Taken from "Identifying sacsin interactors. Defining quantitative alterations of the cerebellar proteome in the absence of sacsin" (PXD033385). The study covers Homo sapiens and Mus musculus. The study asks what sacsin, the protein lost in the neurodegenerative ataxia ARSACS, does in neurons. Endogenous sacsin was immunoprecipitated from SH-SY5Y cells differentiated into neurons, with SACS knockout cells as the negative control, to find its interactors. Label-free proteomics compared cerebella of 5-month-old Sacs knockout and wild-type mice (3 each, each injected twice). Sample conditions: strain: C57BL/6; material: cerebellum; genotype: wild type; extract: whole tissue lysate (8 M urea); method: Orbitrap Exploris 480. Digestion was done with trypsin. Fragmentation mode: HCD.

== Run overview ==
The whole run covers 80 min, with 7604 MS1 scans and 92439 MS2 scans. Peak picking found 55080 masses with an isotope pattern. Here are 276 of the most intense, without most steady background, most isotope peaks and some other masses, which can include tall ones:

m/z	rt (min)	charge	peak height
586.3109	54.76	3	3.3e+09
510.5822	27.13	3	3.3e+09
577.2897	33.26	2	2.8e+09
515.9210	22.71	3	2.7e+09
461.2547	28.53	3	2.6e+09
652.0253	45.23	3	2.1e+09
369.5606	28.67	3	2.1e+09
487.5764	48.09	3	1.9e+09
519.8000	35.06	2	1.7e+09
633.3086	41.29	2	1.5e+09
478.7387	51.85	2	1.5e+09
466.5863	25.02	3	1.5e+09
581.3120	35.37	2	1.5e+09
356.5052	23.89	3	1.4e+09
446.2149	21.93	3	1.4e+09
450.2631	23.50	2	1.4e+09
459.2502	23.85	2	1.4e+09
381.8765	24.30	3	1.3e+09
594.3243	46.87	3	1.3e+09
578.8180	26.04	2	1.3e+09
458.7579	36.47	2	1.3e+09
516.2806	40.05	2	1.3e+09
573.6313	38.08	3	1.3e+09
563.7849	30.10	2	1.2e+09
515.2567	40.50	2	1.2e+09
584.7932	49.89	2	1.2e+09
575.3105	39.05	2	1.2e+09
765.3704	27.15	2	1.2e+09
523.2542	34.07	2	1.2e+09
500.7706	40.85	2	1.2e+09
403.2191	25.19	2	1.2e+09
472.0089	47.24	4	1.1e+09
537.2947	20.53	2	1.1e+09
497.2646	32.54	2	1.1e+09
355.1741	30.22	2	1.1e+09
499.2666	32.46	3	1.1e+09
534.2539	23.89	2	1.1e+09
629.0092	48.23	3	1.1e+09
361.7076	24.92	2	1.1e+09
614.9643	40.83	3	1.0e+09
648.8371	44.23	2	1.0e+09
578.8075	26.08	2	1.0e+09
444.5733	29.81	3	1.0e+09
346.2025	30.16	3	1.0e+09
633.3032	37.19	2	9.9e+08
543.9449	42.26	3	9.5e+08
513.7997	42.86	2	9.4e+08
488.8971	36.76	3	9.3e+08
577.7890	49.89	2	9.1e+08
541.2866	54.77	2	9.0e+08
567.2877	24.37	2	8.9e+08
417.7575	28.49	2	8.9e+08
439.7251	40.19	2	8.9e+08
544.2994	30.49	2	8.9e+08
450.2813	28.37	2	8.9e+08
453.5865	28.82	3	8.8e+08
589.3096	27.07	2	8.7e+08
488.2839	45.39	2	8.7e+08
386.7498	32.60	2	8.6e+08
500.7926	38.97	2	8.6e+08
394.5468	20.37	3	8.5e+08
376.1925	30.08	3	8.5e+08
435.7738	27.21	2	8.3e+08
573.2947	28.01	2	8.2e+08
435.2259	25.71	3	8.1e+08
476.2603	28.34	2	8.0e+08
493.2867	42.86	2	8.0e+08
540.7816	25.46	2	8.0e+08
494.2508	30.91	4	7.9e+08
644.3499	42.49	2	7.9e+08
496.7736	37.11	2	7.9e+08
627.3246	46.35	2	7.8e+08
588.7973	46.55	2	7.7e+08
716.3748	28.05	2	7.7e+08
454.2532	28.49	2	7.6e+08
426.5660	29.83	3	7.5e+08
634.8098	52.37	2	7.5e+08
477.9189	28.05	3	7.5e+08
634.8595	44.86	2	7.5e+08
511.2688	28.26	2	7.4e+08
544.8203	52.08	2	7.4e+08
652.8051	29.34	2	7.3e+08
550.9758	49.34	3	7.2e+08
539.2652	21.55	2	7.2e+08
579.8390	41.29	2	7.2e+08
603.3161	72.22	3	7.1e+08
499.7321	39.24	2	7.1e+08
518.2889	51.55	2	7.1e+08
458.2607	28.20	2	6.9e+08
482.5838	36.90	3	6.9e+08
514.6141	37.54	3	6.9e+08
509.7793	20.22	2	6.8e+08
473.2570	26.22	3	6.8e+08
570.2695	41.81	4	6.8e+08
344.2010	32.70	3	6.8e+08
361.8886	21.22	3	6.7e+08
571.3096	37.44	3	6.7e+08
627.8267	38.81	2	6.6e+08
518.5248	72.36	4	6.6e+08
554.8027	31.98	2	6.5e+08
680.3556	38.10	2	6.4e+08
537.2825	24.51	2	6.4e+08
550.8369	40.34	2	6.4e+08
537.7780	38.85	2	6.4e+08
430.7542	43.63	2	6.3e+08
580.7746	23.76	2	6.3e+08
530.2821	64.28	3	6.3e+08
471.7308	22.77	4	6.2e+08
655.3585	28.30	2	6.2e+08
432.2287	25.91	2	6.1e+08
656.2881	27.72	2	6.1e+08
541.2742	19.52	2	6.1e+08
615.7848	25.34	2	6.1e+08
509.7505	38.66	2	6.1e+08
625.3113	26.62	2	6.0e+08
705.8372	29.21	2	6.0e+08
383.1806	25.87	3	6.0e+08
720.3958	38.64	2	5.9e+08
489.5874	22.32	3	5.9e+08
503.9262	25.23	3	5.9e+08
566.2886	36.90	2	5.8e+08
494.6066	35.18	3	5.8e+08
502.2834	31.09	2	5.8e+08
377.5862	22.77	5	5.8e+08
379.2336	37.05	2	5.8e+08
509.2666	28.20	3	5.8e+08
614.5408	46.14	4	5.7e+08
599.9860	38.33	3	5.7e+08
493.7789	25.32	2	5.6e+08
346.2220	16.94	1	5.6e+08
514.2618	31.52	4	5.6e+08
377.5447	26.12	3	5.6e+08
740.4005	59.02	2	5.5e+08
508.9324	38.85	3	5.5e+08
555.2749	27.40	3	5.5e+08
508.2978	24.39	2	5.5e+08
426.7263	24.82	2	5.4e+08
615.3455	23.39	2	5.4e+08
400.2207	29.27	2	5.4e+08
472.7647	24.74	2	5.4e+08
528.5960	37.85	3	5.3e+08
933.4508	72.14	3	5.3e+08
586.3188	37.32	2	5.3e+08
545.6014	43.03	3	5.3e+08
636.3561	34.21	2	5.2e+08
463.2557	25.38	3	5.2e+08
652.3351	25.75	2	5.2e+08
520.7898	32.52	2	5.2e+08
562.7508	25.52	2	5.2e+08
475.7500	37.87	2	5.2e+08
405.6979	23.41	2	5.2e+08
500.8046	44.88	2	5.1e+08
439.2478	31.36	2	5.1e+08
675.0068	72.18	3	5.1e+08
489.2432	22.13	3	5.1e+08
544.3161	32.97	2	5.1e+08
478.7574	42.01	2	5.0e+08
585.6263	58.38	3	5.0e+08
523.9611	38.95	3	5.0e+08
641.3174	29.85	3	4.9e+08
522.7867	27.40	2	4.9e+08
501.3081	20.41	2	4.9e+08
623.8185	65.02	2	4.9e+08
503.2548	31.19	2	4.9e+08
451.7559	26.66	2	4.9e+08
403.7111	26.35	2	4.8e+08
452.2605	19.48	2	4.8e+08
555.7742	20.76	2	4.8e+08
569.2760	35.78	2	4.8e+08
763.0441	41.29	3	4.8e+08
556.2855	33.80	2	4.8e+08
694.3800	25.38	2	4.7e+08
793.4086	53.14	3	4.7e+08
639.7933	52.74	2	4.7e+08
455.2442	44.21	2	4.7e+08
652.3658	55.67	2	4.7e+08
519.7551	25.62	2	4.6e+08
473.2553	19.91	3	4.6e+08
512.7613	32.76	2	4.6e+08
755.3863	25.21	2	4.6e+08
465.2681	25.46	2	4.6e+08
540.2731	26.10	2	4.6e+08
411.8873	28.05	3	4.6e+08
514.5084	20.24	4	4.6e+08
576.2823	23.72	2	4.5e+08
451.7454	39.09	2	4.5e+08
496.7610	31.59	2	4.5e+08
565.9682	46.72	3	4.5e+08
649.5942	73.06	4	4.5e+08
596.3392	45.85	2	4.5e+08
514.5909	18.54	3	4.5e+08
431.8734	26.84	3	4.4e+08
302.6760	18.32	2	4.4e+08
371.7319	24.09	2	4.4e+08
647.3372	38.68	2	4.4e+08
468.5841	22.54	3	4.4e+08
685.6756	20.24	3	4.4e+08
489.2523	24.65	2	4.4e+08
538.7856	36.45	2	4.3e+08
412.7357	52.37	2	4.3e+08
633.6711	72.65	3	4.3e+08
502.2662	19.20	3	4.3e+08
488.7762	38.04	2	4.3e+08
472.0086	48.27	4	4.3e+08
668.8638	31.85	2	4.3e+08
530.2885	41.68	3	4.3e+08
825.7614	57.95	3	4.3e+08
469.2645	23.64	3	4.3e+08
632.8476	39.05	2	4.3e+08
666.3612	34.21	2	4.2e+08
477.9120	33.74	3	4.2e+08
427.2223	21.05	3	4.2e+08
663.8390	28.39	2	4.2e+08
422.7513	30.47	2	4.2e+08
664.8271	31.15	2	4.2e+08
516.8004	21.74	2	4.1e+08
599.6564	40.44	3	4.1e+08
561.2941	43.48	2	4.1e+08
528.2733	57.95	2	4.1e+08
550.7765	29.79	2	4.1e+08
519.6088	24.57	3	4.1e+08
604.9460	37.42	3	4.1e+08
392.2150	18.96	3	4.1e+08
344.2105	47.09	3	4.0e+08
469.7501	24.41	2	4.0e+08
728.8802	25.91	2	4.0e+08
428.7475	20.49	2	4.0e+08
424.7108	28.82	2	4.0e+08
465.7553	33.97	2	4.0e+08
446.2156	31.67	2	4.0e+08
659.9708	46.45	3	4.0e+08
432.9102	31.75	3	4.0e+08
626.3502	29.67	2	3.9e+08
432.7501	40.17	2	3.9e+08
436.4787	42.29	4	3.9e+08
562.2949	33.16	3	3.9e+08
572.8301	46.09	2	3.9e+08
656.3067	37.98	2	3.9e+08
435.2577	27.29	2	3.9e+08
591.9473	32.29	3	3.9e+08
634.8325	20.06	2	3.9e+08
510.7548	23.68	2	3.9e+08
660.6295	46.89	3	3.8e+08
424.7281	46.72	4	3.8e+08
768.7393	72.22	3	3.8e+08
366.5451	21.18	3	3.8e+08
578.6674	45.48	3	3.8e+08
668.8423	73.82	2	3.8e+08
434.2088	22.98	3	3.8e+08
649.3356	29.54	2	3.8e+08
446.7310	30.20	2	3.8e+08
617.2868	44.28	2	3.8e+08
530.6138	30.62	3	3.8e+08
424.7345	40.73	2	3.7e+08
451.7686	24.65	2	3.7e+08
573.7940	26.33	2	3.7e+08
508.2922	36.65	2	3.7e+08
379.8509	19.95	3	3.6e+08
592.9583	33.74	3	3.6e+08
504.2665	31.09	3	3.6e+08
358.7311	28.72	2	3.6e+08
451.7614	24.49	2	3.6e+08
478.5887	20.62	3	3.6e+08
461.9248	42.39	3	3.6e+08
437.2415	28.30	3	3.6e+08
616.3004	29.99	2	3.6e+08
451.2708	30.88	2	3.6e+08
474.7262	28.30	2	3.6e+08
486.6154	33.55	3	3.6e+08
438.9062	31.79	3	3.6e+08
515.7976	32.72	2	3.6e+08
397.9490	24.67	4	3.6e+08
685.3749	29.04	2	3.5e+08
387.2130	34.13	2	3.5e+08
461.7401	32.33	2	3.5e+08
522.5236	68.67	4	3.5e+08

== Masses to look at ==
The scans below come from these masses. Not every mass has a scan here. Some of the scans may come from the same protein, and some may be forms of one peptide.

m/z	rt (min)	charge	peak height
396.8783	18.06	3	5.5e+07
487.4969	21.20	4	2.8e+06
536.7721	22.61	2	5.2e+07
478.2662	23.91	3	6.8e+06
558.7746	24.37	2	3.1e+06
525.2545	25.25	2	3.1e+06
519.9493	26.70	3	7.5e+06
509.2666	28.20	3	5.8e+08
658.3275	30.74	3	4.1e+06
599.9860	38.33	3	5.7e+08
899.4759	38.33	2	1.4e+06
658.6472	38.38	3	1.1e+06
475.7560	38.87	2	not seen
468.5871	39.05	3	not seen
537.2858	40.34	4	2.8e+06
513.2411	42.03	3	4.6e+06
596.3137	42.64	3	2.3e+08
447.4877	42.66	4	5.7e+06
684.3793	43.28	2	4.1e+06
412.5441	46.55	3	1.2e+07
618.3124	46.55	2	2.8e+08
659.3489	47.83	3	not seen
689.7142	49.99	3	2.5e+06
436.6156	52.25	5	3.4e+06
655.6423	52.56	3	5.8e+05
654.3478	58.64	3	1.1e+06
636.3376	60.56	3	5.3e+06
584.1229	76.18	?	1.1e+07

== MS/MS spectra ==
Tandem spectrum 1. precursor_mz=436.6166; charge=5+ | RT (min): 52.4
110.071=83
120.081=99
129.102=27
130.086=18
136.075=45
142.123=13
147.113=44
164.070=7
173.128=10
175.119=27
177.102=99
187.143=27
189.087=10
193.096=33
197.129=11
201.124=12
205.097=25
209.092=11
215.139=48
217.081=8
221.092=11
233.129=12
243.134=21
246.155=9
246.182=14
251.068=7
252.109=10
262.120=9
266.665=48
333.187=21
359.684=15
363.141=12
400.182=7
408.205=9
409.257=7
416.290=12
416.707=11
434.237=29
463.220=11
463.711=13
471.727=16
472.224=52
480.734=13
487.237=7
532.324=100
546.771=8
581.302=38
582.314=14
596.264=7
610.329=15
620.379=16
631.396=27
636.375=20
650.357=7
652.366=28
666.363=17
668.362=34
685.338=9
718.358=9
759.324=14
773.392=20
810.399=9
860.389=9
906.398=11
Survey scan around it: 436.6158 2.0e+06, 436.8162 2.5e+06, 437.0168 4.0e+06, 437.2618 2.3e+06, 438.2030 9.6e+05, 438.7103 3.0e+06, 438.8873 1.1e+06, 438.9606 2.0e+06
Peptide call: ITSEELHYFVQNHFTSAR
Match probability: 99%
Other contenders: none found
Fragment assignments:
ion	m/z
Imm-H	110.071
Imm-F	120.081
Imm-Y	136.075
y1	175.119
a2	187.143
b2-H2O	197.129
b2	215.139
y2	246.155
y3	333.187
y6^2	359.684
y7^2	416.707
y4	434.237
y8-H2O^2	471.727
y8-NH3^2	472.224
y8^2	480.734
b8^2	487.237
y5	581.302
y11^2	685.338
y6	718.358
b7	810.399

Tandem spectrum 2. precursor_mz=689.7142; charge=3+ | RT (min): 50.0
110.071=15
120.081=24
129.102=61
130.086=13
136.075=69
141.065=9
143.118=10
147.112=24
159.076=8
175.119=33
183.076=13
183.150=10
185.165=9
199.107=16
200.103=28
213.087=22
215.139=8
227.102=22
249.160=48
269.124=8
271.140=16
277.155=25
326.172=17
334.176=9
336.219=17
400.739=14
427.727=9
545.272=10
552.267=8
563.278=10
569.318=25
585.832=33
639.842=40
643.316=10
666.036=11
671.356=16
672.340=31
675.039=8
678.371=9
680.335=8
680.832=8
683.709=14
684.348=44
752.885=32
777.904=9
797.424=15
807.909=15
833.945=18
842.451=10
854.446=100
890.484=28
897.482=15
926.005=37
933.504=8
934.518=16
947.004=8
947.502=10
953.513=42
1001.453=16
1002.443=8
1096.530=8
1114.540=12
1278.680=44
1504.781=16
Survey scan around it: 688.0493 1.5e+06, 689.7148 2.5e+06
Peptide call: AQALLERDGLAEEVQRLR
Match probability: 90%
Other contenders: none found
Fragment assignments:
ion	m/z
y1	175.119
b2-NH3	183.076
b2	200.103
b3	271.140
y5^2	336.219
y6^2	400.739
y10^2	585.832
y17^3	666.036
precursor-H2O^3	683.709
y14-NH3^2	833.945
y14^2	842.451
b8	897.482
y16-NH3^2	926.005
y16^2	934.518
b17^2	947.004
b17^2 13C	947.502
Probable second peptide in the scan: YLGTQPEPDIVGLDSGHIR, 3+, precursor 689.69. Ions: b2 277.155, b3 334.176, b5 563.278, y5 569.318, y7 797.424, y8 854.446, y9 953.513, b9 1001.453, b10 1114.540, y12 1278.680, y14 1504.781

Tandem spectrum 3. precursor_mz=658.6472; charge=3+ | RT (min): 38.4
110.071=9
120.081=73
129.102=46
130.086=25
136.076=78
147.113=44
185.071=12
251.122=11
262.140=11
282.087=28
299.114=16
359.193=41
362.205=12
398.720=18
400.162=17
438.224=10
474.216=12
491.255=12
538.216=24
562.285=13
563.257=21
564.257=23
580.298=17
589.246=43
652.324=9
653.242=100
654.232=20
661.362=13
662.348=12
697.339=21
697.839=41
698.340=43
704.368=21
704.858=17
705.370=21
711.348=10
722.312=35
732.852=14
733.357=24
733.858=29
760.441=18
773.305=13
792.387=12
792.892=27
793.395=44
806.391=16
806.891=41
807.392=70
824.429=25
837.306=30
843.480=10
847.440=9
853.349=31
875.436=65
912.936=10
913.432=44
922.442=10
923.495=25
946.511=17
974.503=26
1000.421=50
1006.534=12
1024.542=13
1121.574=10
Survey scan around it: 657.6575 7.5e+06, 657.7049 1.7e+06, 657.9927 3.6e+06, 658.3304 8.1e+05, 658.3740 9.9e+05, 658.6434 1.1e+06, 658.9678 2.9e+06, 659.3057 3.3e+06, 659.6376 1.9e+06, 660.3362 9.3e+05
Peptide call: GRVVYENGVFMC[Carbamidomethyl]AEGTGK
Match probability: 99%
Other contenders: none found
Fragment assignments:
ion	m/z
Imm-F	120.081
y1-H2O	129.102
y1-NH3	130.086
Imm-Y	136.076
y1	147.113
y4	362.205
b8^2	438.224
y5-NH3	474.216
int. VFMC[Carbamidomethyl]	538.216
y6	562.285
b6	704.368
y7	722.312
a8	847.440
y8	853.349
b8	875.436
a9	946.511
b9	974.503
y9	1000.421
b10	1121.574

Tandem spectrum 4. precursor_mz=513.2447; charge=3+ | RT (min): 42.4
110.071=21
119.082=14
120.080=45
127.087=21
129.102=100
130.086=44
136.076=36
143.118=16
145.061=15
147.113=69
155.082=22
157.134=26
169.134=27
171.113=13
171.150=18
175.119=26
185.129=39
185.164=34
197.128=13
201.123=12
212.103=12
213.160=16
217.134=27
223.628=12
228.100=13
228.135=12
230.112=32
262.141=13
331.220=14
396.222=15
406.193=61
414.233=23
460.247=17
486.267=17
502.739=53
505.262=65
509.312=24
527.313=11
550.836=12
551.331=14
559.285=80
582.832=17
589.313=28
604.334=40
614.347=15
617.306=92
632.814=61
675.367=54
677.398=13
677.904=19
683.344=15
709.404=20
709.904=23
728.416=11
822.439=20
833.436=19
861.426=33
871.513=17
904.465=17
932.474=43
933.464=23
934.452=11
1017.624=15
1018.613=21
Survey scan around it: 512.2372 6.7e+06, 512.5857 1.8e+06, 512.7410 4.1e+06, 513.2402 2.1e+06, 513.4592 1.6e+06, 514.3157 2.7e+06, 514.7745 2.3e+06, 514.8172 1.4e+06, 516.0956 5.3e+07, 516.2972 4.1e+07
Peptide call: DGTFLNLESDDRR
Match probability: 99%
Other contenders: none found
Fragment assignments:
ion	m/z
Imm-F	120.080
a2	145.061
y1	175.119
y3^2	223.628
y2	331.220
y8^2	502.739
y9^2	559.285
y10^2	632.814
y11^2	683.344

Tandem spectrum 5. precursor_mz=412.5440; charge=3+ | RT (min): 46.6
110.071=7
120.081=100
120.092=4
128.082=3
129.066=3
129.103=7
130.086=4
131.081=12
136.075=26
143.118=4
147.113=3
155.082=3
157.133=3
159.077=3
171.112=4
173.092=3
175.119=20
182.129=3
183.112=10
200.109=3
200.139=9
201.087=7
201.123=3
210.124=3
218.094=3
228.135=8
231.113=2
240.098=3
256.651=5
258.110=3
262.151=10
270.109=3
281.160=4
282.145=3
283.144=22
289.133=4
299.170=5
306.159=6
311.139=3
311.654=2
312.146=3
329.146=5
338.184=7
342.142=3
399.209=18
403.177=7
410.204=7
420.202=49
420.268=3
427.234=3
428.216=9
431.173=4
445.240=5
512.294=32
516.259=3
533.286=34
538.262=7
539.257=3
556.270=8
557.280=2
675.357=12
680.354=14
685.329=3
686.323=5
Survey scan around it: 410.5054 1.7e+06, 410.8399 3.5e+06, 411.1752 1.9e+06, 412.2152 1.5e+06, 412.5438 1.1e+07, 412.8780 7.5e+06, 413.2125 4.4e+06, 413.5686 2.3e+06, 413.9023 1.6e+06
Peptide call: QVAEQFLNMR
Match probability: 99%
Other contenders: none found
Fragment assignments:
ion	m/z
Imm-F	120.081
int. VA-CO	143.118
int. VA	171.112
int. AE-CO	173.092
y1	175.119
a2	200.139
int. AE	201.087
b2-H2O	210.124
b2	228.135
int. EQ-H2O	240.098
int. EQ	258.110
b3-H2O	281.160
b3-NH3	282.145
y2-NH3	289.133
b3	299.170
y2	306.159
int. AEQ	329.146
y3-NH3	403.177
b4-H2O	410.204
y3	420.202
b4	428.216
y4-NH3	516.259
y4	533.286
b5-H2O	538.262
b5	556.270
y5	680.354
b6-H2O	685.329

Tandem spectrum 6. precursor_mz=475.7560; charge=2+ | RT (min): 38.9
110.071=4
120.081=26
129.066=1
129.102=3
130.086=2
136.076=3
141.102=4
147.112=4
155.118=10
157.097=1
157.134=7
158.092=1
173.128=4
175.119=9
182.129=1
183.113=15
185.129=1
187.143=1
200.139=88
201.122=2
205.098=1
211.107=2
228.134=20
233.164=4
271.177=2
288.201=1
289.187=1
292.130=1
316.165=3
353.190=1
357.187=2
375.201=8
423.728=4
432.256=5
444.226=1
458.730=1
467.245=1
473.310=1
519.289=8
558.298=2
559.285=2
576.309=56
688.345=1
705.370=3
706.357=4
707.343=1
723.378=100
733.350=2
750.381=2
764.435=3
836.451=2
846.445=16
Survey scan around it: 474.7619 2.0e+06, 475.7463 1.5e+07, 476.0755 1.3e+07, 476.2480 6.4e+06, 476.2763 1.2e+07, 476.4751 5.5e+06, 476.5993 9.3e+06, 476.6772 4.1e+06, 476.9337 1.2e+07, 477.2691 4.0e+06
Peptide call: NLFGSGSLR
Match probability: 99%
Other contenders: none found
Fragment assignments:
ion	m/z
Imm-F	120.081
y1-NH3	158.092
int. SL-CO	173.128
y1	175.119
int. SL-H2O	183.113
a2	200.139
int. SL	201.122
int. FG	205.098
b2-NH3	211.107
b2	228.134
y2-NH3	271.177
y2	288.201
int. FGS	292.130
y7-H2O^2	353.190
b3	375.201
y4	432.256
precursor-NH3^2	467.245
y5	519.289
y6-H2O	558.298
y6-NH3	559.285
y6	576.309
y7-H2O	705.370
y7-NH3	706.357
y7	723.378

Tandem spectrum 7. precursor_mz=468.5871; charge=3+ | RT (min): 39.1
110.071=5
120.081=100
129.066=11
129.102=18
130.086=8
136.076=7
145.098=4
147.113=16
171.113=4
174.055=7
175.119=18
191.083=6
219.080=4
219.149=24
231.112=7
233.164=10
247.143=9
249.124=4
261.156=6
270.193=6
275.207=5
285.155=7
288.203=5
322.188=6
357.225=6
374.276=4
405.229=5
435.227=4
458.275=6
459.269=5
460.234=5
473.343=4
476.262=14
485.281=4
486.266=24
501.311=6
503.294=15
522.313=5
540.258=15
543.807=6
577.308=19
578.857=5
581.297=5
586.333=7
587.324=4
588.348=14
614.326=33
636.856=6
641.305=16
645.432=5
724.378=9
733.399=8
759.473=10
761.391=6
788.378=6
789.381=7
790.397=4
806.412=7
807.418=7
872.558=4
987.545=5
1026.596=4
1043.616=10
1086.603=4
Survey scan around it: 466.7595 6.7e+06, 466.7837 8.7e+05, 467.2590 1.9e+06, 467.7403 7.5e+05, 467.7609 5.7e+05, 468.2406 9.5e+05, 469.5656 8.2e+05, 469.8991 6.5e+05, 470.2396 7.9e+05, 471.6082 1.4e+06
Peptide call: MSVVWERGVVGGK
Match probability: 90%
Other contenders: none found
Fragment assignments:
ion	m/z
y1-H2O	129.102
y1-NH3	130.086
y1	147.113
a2	191.083
b2	219.080
y3	261.156
y10^2	543.807
y12^2	636.856
y9	987.545
y10	1086.603
Probable second peptide in the scan: RISEQFTAM[Oxidation]FR, 3+, precursor 467.90. Ions: y1 175.119, b2 270.193, y2 322.188, b3 357.225, b4 486.266, y4 540.258, b5 614.326, y5 641.305, b6 761.391, y6 788.378

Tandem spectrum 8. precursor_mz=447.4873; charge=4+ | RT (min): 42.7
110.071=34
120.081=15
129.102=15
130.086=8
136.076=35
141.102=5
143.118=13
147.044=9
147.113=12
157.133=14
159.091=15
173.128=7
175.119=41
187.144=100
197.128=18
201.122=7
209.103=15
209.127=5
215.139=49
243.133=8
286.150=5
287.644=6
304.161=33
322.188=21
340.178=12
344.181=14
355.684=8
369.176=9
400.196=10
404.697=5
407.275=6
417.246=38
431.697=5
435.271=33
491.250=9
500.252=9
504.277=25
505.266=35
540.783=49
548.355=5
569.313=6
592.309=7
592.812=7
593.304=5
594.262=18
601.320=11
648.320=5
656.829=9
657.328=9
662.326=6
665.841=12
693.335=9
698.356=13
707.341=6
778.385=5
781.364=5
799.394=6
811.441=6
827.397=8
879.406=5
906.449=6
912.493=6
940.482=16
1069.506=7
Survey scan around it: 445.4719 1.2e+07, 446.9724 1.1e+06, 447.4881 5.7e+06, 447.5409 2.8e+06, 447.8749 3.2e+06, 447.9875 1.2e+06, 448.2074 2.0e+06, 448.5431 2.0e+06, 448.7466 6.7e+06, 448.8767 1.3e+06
Peptide call: TIEIEGLRGANESLER
Match probability: 99%
Other contenders: none found
Fragment assignments:
ion	m/z
int. SL-CO	173.128
y1	175.119
a2	187.144
b2-H2O	197.128
int. SL	201.122
y3^2	209.127
b2	215.139
int. IE	243.133
y2-H2O	286.150
y2	304.161
b3	344.181
y3	417.246
y4	504.277
y11-H2O^2	592.309
y11-NH3^2	592.812
y11^2	601.320
y12-H2O^2	656.829
y12-NH3^2	657.328
y12^2	665.841
y14-NH3^2	778.385

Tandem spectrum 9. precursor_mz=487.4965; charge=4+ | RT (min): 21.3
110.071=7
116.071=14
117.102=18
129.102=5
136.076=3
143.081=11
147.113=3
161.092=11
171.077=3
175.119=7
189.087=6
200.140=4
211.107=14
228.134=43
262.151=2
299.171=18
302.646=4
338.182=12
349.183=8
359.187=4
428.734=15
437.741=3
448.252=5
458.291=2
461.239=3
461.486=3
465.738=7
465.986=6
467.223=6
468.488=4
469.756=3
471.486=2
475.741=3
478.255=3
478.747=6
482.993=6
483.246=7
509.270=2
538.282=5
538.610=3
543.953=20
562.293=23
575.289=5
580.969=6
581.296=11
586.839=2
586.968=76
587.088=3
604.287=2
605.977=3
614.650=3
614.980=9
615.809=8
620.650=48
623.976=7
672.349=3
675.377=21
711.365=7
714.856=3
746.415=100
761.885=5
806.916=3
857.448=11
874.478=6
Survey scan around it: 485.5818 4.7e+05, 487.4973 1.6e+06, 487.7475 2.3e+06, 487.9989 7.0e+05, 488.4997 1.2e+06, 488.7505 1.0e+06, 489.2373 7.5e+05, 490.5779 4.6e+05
Peptide call: STEAIRASREEIHEYR
Match probability: 99%
Other contenders: none found
Fragment assignments:
ion	m/z
Imm-H	110.071
Imm-Y	136.076
a2	161.092
b2-H2O	171.077
y1	175.119
b2	189.087
y4^2	302.646
y2	338.182
y5^2	359.187
y15^4	465.738
y15^4 13C	465.986
y3	467.223
b9-NH3^2	478.255
precursor-H2O^4	482.993
precursor-NH3^4	483.246
y13^3	543.953
y14^3	586.968
y4	604.287
b11^2	615.809
y15^3	620.650
b12^2	672.349
y11-NH3^2	714.856
y13-NH3^2	806.916
Probable second peptide in the scan: VQAINVSSR, 2+, precursor 487.27. Ions: b2 228.134, y2 262.151, b3 299.171, y3 349.183, y4 448.252, y5 562.293, y6 675.377, y7 746.415, y8 874.478

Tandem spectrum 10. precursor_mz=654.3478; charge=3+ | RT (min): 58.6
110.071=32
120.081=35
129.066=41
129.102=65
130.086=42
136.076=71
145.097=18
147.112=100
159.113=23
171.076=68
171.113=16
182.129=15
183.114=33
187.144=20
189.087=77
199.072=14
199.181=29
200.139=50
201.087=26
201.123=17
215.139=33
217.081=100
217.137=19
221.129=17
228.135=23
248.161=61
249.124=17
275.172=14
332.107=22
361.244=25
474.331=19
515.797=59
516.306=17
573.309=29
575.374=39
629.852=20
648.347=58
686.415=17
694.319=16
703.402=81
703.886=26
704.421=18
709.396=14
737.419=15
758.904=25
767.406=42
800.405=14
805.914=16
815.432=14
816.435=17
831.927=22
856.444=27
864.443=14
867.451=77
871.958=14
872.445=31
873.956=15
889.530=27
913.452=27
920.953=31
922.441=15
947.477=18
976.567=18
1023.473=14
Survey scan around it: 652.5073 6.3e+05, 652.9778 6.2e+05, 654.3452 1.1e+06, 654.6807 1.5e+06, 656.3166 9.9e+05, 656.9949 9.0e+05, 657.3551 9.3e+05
Peptide call: QVAEQFLN[Deamidated]MRGGLGLAGAK
Match probability: 98%
Other contenders: none found
Fragment assignments:
ion	m/z
Imm-F	120.081
y1-H2O	129.102
y1-NH3	130.086
y1	147.112
a2	200.139
y2-NH3	201.123
b2	228.135
y3	275.172
y11^2	515.797
y6	516.306
y12^2	573.309
y13^2	629.852
precursor-H2O^3	648.347
y8	686.415
y15-NH3^2	758.904
y15^2	767.406
b7	816.435
y16^2	831.927
y17^2	867.451
b17^2	872.445
b8-H2O	913.452

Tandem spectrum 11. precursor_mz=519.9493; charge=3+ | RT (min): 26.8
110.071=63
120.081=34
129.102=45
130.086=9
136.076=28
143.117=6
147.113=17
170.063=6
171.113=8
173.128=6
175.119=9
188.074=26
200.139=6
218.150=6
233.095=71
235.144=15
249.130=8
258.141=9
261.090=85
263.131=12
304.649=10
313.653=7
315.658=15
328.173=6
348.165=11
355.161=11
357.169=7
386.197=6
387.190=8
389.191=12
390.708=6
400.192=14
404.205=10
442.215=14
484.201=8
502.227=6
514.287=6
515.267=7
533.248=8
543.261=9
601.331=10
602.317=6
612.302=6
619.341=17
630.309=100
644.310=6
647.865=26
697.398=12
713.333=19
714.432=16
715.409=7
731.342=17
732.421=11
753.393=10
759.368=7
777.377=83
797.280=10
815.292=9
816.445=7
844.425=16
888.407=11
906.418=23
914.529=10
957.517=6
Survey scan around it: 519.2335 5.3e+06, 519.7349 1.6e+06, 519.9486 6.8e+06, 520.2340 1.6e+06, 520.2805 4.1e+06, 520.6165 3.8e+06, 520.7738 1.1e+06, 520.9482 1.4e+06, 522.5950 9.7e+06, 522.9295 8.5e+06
Peptide call: unassigned

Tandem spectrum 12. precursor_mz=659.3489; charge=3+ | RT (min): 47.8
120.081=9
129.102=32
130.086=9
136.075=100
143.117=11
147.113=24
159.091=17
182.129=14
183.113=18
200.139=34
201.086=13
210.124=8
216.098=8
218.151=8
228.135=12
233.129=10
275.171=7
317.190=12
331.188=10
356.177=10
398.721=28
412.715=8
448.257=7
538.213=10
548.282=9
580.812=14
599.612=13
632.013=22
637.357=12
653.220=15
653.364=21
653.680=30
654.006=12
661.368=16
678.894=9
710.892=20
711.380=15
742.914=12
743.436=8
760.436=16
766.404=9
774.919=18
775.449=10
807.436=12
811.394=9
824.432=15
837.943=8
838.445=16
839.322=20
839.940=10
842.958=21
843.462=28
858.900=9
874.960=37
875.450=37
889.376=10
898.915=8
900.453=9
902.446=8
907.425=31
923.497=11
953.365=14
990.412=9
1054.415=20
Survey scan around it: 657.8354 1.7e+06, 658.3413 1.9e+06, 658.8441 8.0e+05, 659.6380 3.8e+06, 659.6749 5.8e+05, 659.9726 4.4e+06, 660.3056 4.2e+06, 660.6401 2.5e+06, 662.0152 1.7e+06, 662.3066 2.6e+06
Relative to scan 10, the neutral mass is about 15.00 Da heavier. Shared peaks include that scan's b2, y1 and y3. Moved by the same mass, divided by the ion's charge: that scan's y12^2 to 580.812, y13^2 to 637.357, y15^2 to 774.919, y17^2 to 874.960.
Peptide call: QVAEQFLNM[Oxidation]RGGLGLAGAK
Match probability: 90%
Other contenders: QVAEQFLNMRGGLGLSGAK (10%)
Fragment assignments for the leading candidate:
ion	m/z
Imm-F	120.081
y1-H2O	129.102
y1-NH3	130.086
y1	147.113
a2	200.139
b2-H2O	210.124
y2	218.151
b2	228.135
y3	275.171
y12^2	580.812
y13^2	637.357
precursor-NH3^3	653.680
y14-CH4SO^2	678.894
y14^2	710.892
y9	743.436
y15-NH3^2	766.404
y15^2	774.919
y17-CH4SO^2	842.958
y17-CH4SO^2 13C	843.462
y17^2	874.960

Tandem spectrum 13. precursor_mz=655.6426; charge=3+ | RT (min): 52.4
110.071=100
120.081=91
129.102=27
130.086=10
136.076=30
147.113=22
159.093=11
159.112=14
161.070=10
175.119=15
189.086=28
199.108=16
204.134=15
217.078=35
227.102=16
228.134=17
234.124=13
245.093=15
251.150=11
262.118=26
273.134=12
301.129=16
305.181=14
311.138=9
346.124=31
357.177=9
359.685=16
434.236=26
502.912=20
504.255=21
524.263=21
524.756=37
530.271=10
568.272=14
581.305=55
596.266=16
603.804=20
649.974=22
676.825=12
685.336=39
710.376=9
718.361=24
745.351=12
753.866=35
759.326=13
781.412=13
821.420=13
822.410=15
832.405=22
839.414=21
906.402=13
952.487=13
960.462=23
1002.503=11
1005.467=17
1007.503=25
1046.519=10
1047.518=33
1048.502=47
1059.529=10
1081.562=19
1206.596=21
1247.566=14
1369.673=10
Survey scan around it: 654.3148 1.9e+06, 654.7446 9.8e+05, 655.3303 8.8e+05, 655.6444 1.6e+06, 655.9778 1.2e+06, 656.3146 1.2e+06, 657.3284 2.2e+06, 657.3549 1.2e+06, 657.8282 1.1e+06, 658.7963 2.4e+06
Against scan 1, this peptide measures about 214.14 Da lighter. Shared peaks include that scan's y1, y4, y5, y6, y6^2 and y11^2. Shifted by that mass: scan 1's b7 to 596.266 (b5 here).
Peptide call: SEELHYFVQNHFTSAR
Match probability: 99%
Other contenders: none found
Fragment assignments:
ion	m/z
Imm-H	110.071
Imm-F	120.081
Imm-Y	136.076
y1	175.119
a2	189.086
b2	217.078
int. VQ	228.134
int. LH	251.150
int. HY-CO	273.134
int. HY	301.129
int. YF	311.138
b3	346.124
y6^2	359.685
y4	434.236
y9^2	530.271
a5	568.272
y5	581.305
b5	596.266
y10^2	603.804
precursor-NH3^3	649.974
y11-NH3^2	676.825
y11^2	685.336
y6	718.361
y12-NH3^2	745.351
y12^2	753.866
b6	759.326
y7	832.405
b7	906.402
y8	960.462
b8	1005.467
y9	1059.529
y10	1206.596
b10	1247.566
y11	1369.673

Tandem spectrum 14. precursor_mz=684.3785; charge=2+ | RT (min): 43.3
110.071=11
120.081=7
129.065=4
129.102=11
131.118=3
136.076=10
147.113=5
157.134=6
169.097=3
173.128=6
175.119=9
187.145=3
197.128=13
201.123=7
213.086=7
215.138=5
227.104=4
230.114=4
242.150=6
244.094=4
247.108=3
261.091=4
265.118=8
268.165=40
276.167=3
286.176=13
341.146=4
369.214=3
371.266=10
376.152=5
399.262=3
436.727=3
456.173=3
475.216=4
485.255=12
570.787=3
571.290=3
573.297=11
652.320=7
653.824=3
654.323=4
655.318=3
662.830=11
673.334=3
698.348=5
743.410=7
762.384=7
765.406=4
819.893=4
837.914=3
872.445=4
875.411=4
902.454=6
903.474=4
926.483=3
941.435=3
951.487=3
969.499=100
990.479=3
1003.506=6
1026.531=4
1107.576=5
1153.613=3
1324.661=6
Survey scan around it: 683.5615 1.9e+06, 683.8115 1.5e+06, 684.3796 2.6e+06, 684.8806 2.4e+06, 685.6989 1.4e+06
Peptide call: LTAIPEGIPAETR
Match probability: 99%
Other contenders: none found
Fragment assignments:
ion	m/z
int. PA	169.097
y1	175.119
a2	187.145
b2-H2O	197.128
b2	215.138
int. PE	227.104
b3-H2O	268.165
y2	276.167
b3	286.176
a4	371.266
b4	399.262
y8^2	436.727
y9^2	485.255
y5	573.297
y7	743.410
y8	872.445
y9-H2O	951.487
y9	969.499
y11	1153.613

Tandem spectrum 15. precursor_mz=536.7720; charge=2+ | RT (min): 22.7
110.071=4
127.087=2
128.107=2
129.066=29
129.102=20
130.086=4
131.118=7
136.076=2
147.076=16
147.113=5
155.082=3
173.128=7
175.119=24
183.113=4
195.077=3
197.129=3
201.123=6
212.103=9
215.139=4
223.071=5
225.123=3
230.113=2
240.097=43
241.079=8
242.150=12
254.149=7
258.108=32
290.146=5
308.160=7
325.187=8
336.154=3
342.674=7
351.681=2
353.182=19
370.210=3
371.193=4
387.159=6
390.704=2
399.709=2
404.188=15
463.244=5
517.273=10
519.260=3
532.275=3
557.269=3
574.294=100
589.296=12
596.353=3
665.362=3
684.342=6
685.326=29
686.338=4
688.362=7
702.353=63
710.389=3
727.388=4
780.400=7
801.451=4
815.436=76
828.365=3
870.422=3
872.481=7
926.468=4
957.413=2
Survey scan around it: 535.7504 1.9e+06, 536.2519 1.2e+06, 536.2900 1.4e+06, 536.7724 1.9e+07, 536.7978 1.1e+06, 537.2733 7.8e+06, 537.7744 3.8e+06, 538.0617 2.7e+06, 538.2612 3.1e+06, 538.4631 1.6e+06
Peptide call: EQLQGLNDR
Match probability: 99%
Other contenders: none found
Fragment assignments:
ion	m/z
y1	175.119
a2	230.113
b2-H2O	240.097
b2-NH3	241.079
int. QL	242.150
b2	258.108
y2	290.146
y6-H2O^2	342.674
y6^2	351.681
b3-H2O	353.182
int. QLQ	370.210
b3	371.193
y3-NH3	387.159
y7-NH3^2	399.709
y3	404.188
y8-H2O^2	463.244
y4	517.273
y5-NH3	557.269
y5	574.294
y6-H2O	684.342
y6-NH3	685.326
y6	702.353
y7	815.436
y8-NH3	926.468

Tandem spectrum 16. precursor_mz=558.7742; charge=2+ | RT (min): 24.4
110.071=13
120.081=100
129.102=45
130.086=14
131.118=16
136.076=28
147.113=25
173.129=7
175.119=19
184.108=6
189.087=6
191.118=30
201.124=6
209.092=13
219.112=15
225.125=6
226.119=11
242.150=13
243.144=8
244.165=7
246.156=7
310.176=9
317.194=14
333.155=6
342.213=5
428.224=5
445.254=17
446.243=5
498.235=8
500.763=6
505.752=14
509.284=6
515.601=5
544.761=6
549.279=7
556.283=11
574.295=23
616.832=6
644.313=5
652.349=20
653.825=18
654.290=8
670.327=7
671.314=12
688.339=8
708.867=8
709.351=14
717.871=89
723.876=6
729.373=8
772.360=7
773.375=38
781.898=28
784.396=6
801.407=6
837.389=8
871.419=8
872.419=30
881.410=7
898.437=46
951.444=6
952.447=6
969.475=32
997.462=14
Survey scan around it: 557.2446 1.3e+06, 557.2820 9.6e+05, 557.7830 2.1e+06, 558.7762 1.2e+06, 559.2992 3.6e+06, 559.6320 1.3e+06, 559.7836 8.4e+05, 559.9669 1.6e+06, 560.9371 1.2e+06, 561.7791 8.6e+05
Peptide call: FANLN[Ammonia-loss]EQAAR
Match probability: 25%
Other contenders: FAN[Ammonia-loss]LNEQAAR (20%); other (55%)
Fragment assignments for the leading candidate:
ion	m/z
Imm-F	120.081
y1	175.119
a2	191.118
b2	219.112
y2	246.156
y3	317.194
b3	333.155
b4-H2O	428.224
y4	445.254
b4	446.243
y5-H2O	556.283
y5	574.295
b6-H2O	654.290
y6	671.314
y7	784.396
y8-NH3	881.410
y8	898.437
y9-NH3	952.447
y9	969.475

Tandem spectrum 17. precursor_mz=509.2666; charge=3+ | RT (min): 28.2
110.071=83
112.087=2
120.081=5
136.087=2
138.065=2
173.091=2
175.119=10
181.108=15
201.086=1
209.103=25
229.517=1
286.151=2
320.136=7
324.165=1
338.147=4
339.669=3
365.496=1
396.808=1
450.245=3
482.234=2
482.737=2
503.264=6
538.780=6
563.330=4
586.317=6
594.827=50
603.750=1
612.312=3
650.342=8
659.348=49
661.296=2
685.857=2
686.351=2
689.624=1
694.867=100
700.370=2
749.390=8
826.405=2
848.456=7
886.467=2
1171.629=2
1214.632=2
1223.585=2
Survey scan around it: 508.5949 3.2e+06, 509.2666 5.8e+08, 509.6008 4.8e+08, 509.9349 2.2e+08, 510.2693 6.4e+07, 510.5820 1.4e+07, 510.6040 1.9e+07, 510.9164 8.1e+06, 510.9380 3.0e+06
Peptide call: HAEPSRVGELFQR
Match probability: 99%
Other contenders: none found
Fragment assignments:
ion	m/z
Imm-H	110.071
Imm-R-NH3	112.087
Imm-F	120.081
int. AE-CO	173.091
y1	175.119
a2	181.108
int. AE	201.086
b2	209.103
y2-NH3	286.151
b3-H2O	320.136
b3	338.147
b6^2	339.669
y3	450.245
b9^2	482.234
precursor-H2O^3	503.264
b10^2	538.780
y4	563.330
y10-NH3^2	586.317
y10^2	594.827
b11^2	612.312
y11-H2O^2	650.342
y11^2	659.348
y12-H2O^2	685.857
y12-NH3^2	686.351
y12^2	694.867
y6	749.390
y7	848.456
y10-NH3	1171.629

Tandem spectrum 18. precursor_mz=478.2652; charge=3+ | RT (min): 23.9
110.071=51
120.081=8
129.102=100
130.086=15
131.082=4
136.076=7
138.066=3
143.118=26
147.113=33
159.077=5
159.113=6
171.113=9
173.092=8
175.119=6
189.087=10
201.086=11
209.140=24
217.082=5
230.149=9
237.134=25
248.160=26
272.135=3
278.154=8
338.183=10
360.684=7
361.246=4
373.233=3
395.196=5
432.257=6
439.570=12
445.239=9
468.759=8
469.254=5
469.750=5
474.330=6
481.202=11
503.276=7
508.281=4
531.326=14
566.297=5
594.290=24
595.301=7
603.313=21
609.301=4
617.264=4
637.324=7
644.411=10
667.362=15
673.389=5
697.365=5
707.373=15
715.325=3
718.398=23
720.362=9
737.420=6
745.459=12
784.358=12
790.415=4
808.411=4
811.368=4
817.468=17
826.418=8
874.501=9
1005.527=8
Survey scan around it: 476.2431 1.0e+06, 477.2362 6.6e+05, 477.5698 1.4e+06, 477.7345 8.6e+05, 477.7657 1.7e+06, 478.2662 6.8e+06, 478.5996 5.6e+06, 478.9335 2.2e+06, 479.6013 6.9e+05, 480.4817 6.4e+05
Peptide call: VKAEMETLVREK
Match probability: 99%
Other contenders: none found
Fragment assignments:
ion	m/z
y1-H2O	129.102
y1-NH3	130.086
y1	147.113
y6^2	373.233
b7^2	395.196
y3	432.257
y8^2	503.276
y4	531.326
y10^2	603.313
y5	644.411
y11^2	667.362
y6	745.459
y7	874.501

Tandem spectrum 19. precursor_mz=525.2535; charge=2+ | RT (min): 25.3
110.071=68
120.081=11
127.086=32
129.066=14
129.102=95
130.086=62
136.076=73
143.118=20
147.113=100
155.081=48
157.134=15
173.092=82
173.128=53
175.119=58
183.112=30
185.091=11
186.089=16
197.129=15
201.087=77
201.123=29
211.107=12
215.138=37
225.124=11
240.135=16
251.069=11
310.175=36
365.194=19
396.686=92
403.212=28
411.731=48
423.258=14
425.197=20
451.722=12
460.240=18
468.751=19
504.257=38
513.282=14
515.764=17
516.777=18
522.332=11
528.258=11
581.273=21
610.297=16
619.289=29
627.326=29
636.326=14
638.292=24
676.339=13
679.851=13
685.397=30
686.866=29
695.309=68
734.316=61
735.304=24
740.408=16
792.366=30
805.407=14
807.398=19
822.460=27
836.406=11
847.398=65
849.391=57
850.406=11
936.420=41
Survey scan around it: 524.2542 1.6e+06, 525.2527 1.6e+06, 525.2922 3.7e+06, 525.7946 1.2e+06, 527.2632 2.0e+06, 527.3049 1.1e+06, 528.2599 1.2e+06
Peptide call: LSGPGGS[Formyl]GSFR
Match probability: 45%
Other contenders: LSGPGGSGS[Formyl]FR (40%)
Fragment assignments for the leading candidate:
ion	m/z
Imm-F	120.081
a2	173.128
y1	175.119
b2-H2O	183.112
b2	201.123
b3-H2O	240.135
y8^2	396.686
y9^2	425.197
y5	581.273
y6	638.292
y7	695.309
y8	792.366
y9	849.391
y10	936.420

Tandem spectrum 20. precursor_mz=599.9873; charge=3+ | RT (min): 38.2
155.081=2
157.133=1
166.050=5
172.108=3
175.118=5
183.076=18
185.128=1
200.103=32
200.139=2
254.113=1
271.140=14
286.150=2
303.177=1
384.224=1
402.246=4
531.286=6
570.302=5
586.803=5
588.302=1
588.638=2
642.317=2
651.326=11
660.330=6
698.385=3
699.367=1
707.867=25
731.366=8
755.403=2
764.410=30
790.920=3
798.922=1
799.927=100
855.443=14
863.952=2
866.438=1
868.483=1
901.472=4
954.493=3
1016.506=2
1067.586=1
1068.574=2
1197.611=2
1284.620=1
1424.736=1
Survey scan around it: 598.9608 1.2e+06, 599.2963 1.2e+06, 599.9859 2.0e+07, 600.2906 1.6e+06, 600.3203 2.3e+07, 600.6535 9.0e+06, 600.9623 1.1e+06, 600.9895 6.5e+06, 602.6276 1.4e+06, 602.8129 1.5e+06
Relative to scan 2, this peptide measures about 269.18 Da lighter. Shared peaks include that scan's b2, b3 and y1. Shifted by that mass, divided by the ion's charge: scan 2's y14^2 to 707.867 (y12^2 here), y16^2 to 799.927 (y14^2 here).
Peptide call: AQALLERDGLAEEVQR
Match probability: 99%
Other contenders: none found
Fragment assignments:
ion	m/z
int. AL-CO	157.133
a2	172.108
y1	175.118
b2-NH3	183.076
int. AL	185.128
b2	200.103
b3-NH3	254.113
b3	271.140
y2-NH3	286.150
y2	303.177
b4	384.224
y3	402.246
y4	531.286
y10^2	586.803
y5-H2O	642.317
y11^2	651.326
y5	660.330
y12^2	707.867
y6	731.366
y13-H2O^2	755.403
y13^2	764.410
y14-H2O^2	790.920
y14^2	799.927
y15-NH3^2	855.443
y15^2	863.952
y8	901.472
b9	954.493
y9	1016.506
b10	1067.586
y11-NH3	1284.620

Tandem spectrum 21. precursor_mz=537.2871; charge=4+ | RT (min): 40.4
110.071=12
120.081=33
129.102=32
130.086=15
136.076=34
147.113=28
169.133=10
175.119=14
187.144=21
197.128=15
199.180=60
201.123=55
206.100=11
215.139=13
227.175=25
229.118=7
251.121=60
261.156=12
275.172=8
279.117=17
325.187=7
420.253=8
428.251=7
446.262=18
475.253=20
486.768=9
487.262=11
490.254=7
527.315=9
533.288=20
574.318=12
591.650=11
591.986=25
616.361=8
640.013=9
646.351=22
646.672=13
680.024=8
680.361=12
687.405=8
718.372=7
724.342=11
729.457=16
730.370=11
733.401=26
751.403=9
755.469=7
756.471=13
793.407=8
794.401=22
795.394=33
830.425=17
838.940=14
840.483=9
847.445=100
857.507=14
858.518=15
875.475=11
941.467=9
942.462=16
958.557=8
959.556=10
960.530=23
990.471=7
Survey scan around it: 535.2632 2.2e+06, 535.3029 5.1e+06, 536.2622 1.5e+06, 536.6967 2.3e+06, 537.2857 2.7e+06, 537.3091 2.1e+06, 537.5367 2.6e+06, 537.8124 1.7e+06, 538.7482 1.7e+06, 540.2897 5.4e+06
Peptide call: DIGAIPRVHAENGELVAEGAK
Match probability: 90%
Other contenders: none found
Fragment assignments:
ion	m/z
Imm-H	110.071
y1-H2O	129.102
y1-NH3	130.086
y1	147.113
a2	201.123
b2	229.118
y3	275.172
y5	475.253
y6	574.318
y19^3	640.013
y7	687.405
b14^2	730.370
y16-NH3^2	830.425
y16^2	838.940
b9	959.556
Probable second peptide in the scan: ILNSIQVMR, 2+, precursor 537.31. Ions: y1 175.119, b2 227.175, b4 428.251, y4 533.288, y6 733.401, y7 847.445, y8 960.530

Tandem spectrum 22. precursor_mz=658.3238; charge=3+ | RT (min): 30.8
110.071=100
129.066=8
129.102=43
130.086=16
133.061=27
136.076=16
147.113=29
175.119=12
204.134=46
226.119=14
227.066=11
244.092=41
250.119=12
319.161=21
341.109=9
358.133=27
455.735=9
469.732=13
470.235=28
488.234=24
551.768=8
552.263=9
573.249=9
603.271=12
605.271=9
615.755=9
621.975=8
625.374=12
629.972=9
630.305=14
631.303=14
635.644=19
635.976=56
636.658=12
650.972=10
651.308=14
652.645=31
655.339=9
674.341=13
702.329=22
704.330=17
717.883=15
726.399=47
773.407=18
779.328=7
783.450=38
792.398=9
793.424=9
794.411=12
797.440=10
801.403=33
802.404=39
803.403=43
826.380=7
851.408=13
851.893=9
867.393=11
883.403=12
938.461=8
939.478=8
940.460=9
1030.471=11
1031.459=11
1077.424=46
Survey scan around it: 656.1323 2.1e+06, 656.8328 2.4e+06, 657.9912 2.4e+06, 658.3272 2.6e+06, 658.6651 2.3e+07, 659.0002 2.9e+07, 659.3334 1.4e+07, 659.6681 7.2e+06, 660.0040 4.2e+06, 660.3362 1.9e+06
Peptide call: NELESYAYSLKNQIGDK via the M+1 peak
Match probability: 20%
Other contenders: AGSRYEDSN[Ammonia-loss]NLGTSHLLR (20%); AGSRYEDSNN[Ammonia-loss]LGTSHLLR (20%); other (40%)
Fragment assignments for the leading candidate:
ion	m/z
y1-H2O	129.102
y1-NH3	130.086
Imm-Y	136.076
y1	147.113
b2-NH3	227.066
b2	244.092
y3	319.161
b5	573.249
y6	674.341

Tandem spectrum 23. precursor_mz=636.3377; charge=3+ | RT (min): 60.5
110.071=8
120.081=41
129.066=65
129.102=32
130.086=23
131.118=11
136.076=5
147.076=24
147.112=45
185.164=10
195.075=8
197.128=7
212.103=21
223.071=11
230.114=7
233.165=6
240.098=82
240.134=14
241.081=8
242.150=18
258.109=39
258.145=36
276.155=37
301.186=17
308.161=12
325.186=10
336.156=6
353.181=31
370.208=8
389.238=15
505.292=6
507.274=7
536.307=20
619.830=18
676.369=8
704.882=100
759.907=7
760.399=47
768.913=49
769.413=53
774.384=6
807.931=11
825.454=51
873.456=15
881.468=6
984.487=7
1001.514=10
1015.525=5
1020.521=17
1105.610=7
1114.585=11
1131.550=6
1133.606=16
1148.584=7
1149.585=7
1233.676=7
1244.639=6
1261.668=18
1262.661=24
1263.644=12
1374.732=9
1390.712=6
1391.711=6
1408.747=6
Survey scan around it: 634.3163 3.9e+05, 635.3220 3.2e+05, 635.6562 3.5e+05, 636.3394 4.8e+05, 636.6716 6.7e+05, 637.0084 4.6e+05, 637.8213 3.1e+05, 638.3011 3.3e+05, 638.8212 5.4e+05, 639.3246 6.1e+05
Compared with scan 15, this peptide measures about 834.46 Da heavier. Recurring here: scan 15's b2. Shifted by that mass, divided by the ion's charge: scan 15's y5 to 1408.747 (y12 here), y6^2 to 768.913 (y13^2 here).
Peptide call: EQLQGLNDRFAVFIEK
Match probability: 99%
Other contenders: none found
Fragment assignments:
ion	m/z
Imm-F	120.081
y1-H2O	129.102
y1-NH3	130.086
y1	147.112
a2	230.114
b2-H2O	240.098
b2-NH3	241.081
int. QL	242.150
b2	258.109
y2-H2O	258.145
y2	276.155
b3-H2O	353.181
int. QLQ	370.208
y3	389.238
y8^2	505.292
y4	536.307
y10^2	619.830
y11^2	676.369
y12^2	704.882
y13-H2O^2	759.907
y13-NH3^2	760.399
y13^2	768.913
y13^2 13C	769.413
y14^2	825.454
y12	1408.747

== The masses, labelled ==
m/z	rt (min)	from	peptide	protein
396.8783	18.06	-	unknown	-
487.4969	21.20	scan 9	STEAIRASREEIHEYR	Ina
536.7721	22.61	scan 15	EQLQGLNDR	Ina (or a close relative)
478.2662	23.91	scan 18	VKAEMETLVREK	Dpysl5
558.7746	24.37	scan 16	FANLN[Ammonia-loss]EQAAR (only a guess)	Ina, if the peptide is right
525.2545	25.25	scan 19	LSGPGGS[Formyl]GSFR (site uncertain)	Ina
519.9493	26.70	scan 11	unknown	-
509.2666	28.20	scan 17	HAEPSRVGELFQR	Ina
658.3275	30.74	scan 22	NELESYAYSLKNQIGDK via the M+1 peak (only a guess)	-
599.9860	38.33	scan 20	AQALLERDGLAEEVQR	Ina
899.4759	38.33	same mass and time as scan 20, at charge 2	AQALLERDGLAEEVQR	Ina
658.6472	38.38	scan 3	GRVVYENGVFMC[Carbamidomethyl]AEGTGK	Dpysl5
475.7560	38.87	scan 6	NLFGSGSLR	Kif1a
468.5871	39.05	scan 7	MSVVWERGVVGGK	Dpysl5
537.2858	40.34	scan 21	DIGAIPRVHAENGELVAEGAK	Dpysl5
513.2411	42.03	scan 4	DGTFLNLESDDRR	Neo1
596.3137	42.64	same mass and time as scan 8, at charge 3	TIEIEGLRGANESLER	Ina
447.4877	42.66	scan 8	TIEIEGLRGANESLER	Ina
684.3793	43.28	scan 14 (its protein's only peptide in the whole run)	LTAIPEGIPAETR	Lingo3 (rests on one peptide)
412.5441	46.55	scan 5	QVAEQFLNMR	Uqcrc2
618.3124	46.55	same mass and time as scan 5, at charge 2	QVAEQFLNMR	Uqcrc2
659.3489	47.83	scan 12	QVAEQFLNM[Oxidation]RGGLGLAGAK	Uqcrc2
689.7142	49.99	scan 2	AQALLERDGLAEEVQRLR	Ina
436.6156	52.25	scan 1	ITSEELHYFVQNHFTSAR	Uqcrc2
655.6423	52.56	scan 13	SEELHYFVQNHFTSAR	Uqcrc2
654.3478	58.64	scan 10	QVAEQFLN[Deamidated]MRGGLGLAGAK	Uqcrc2
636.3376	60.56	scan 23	EQLQGLNDRFAVFIEK	Ina
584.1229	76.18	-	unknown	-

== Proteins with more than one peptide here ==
- Scans 1, 5, 10, 12 and 13: 4 peptides of Cytochrome b-c1 complex subunit 2, mitochondrial (Uqcrc2, Q9DB77). These scans cover residues 200-217 and 232-250 of its 453 residues.
- Scans 2, 8, 9, 15, 17, 19, 20 and 23: 8 peptides of Alpha-internexin (Ina, P46660). These scans cover residues 29-39, 96-111, 133-145, 162-179, 301-316 and 323-338 of its 501 residues. 1 of the peptides could also come from a close relative. Scan 16 may belong here too.
- Scans 3, 7, 18 and 21: 4 peptides of Dihydropyrimidinase-related protein 5 (Dpysl5, Q9EQF6). These scans cover residues 141-152, 183-203, 355-367 and 443-460 of its 564 residues.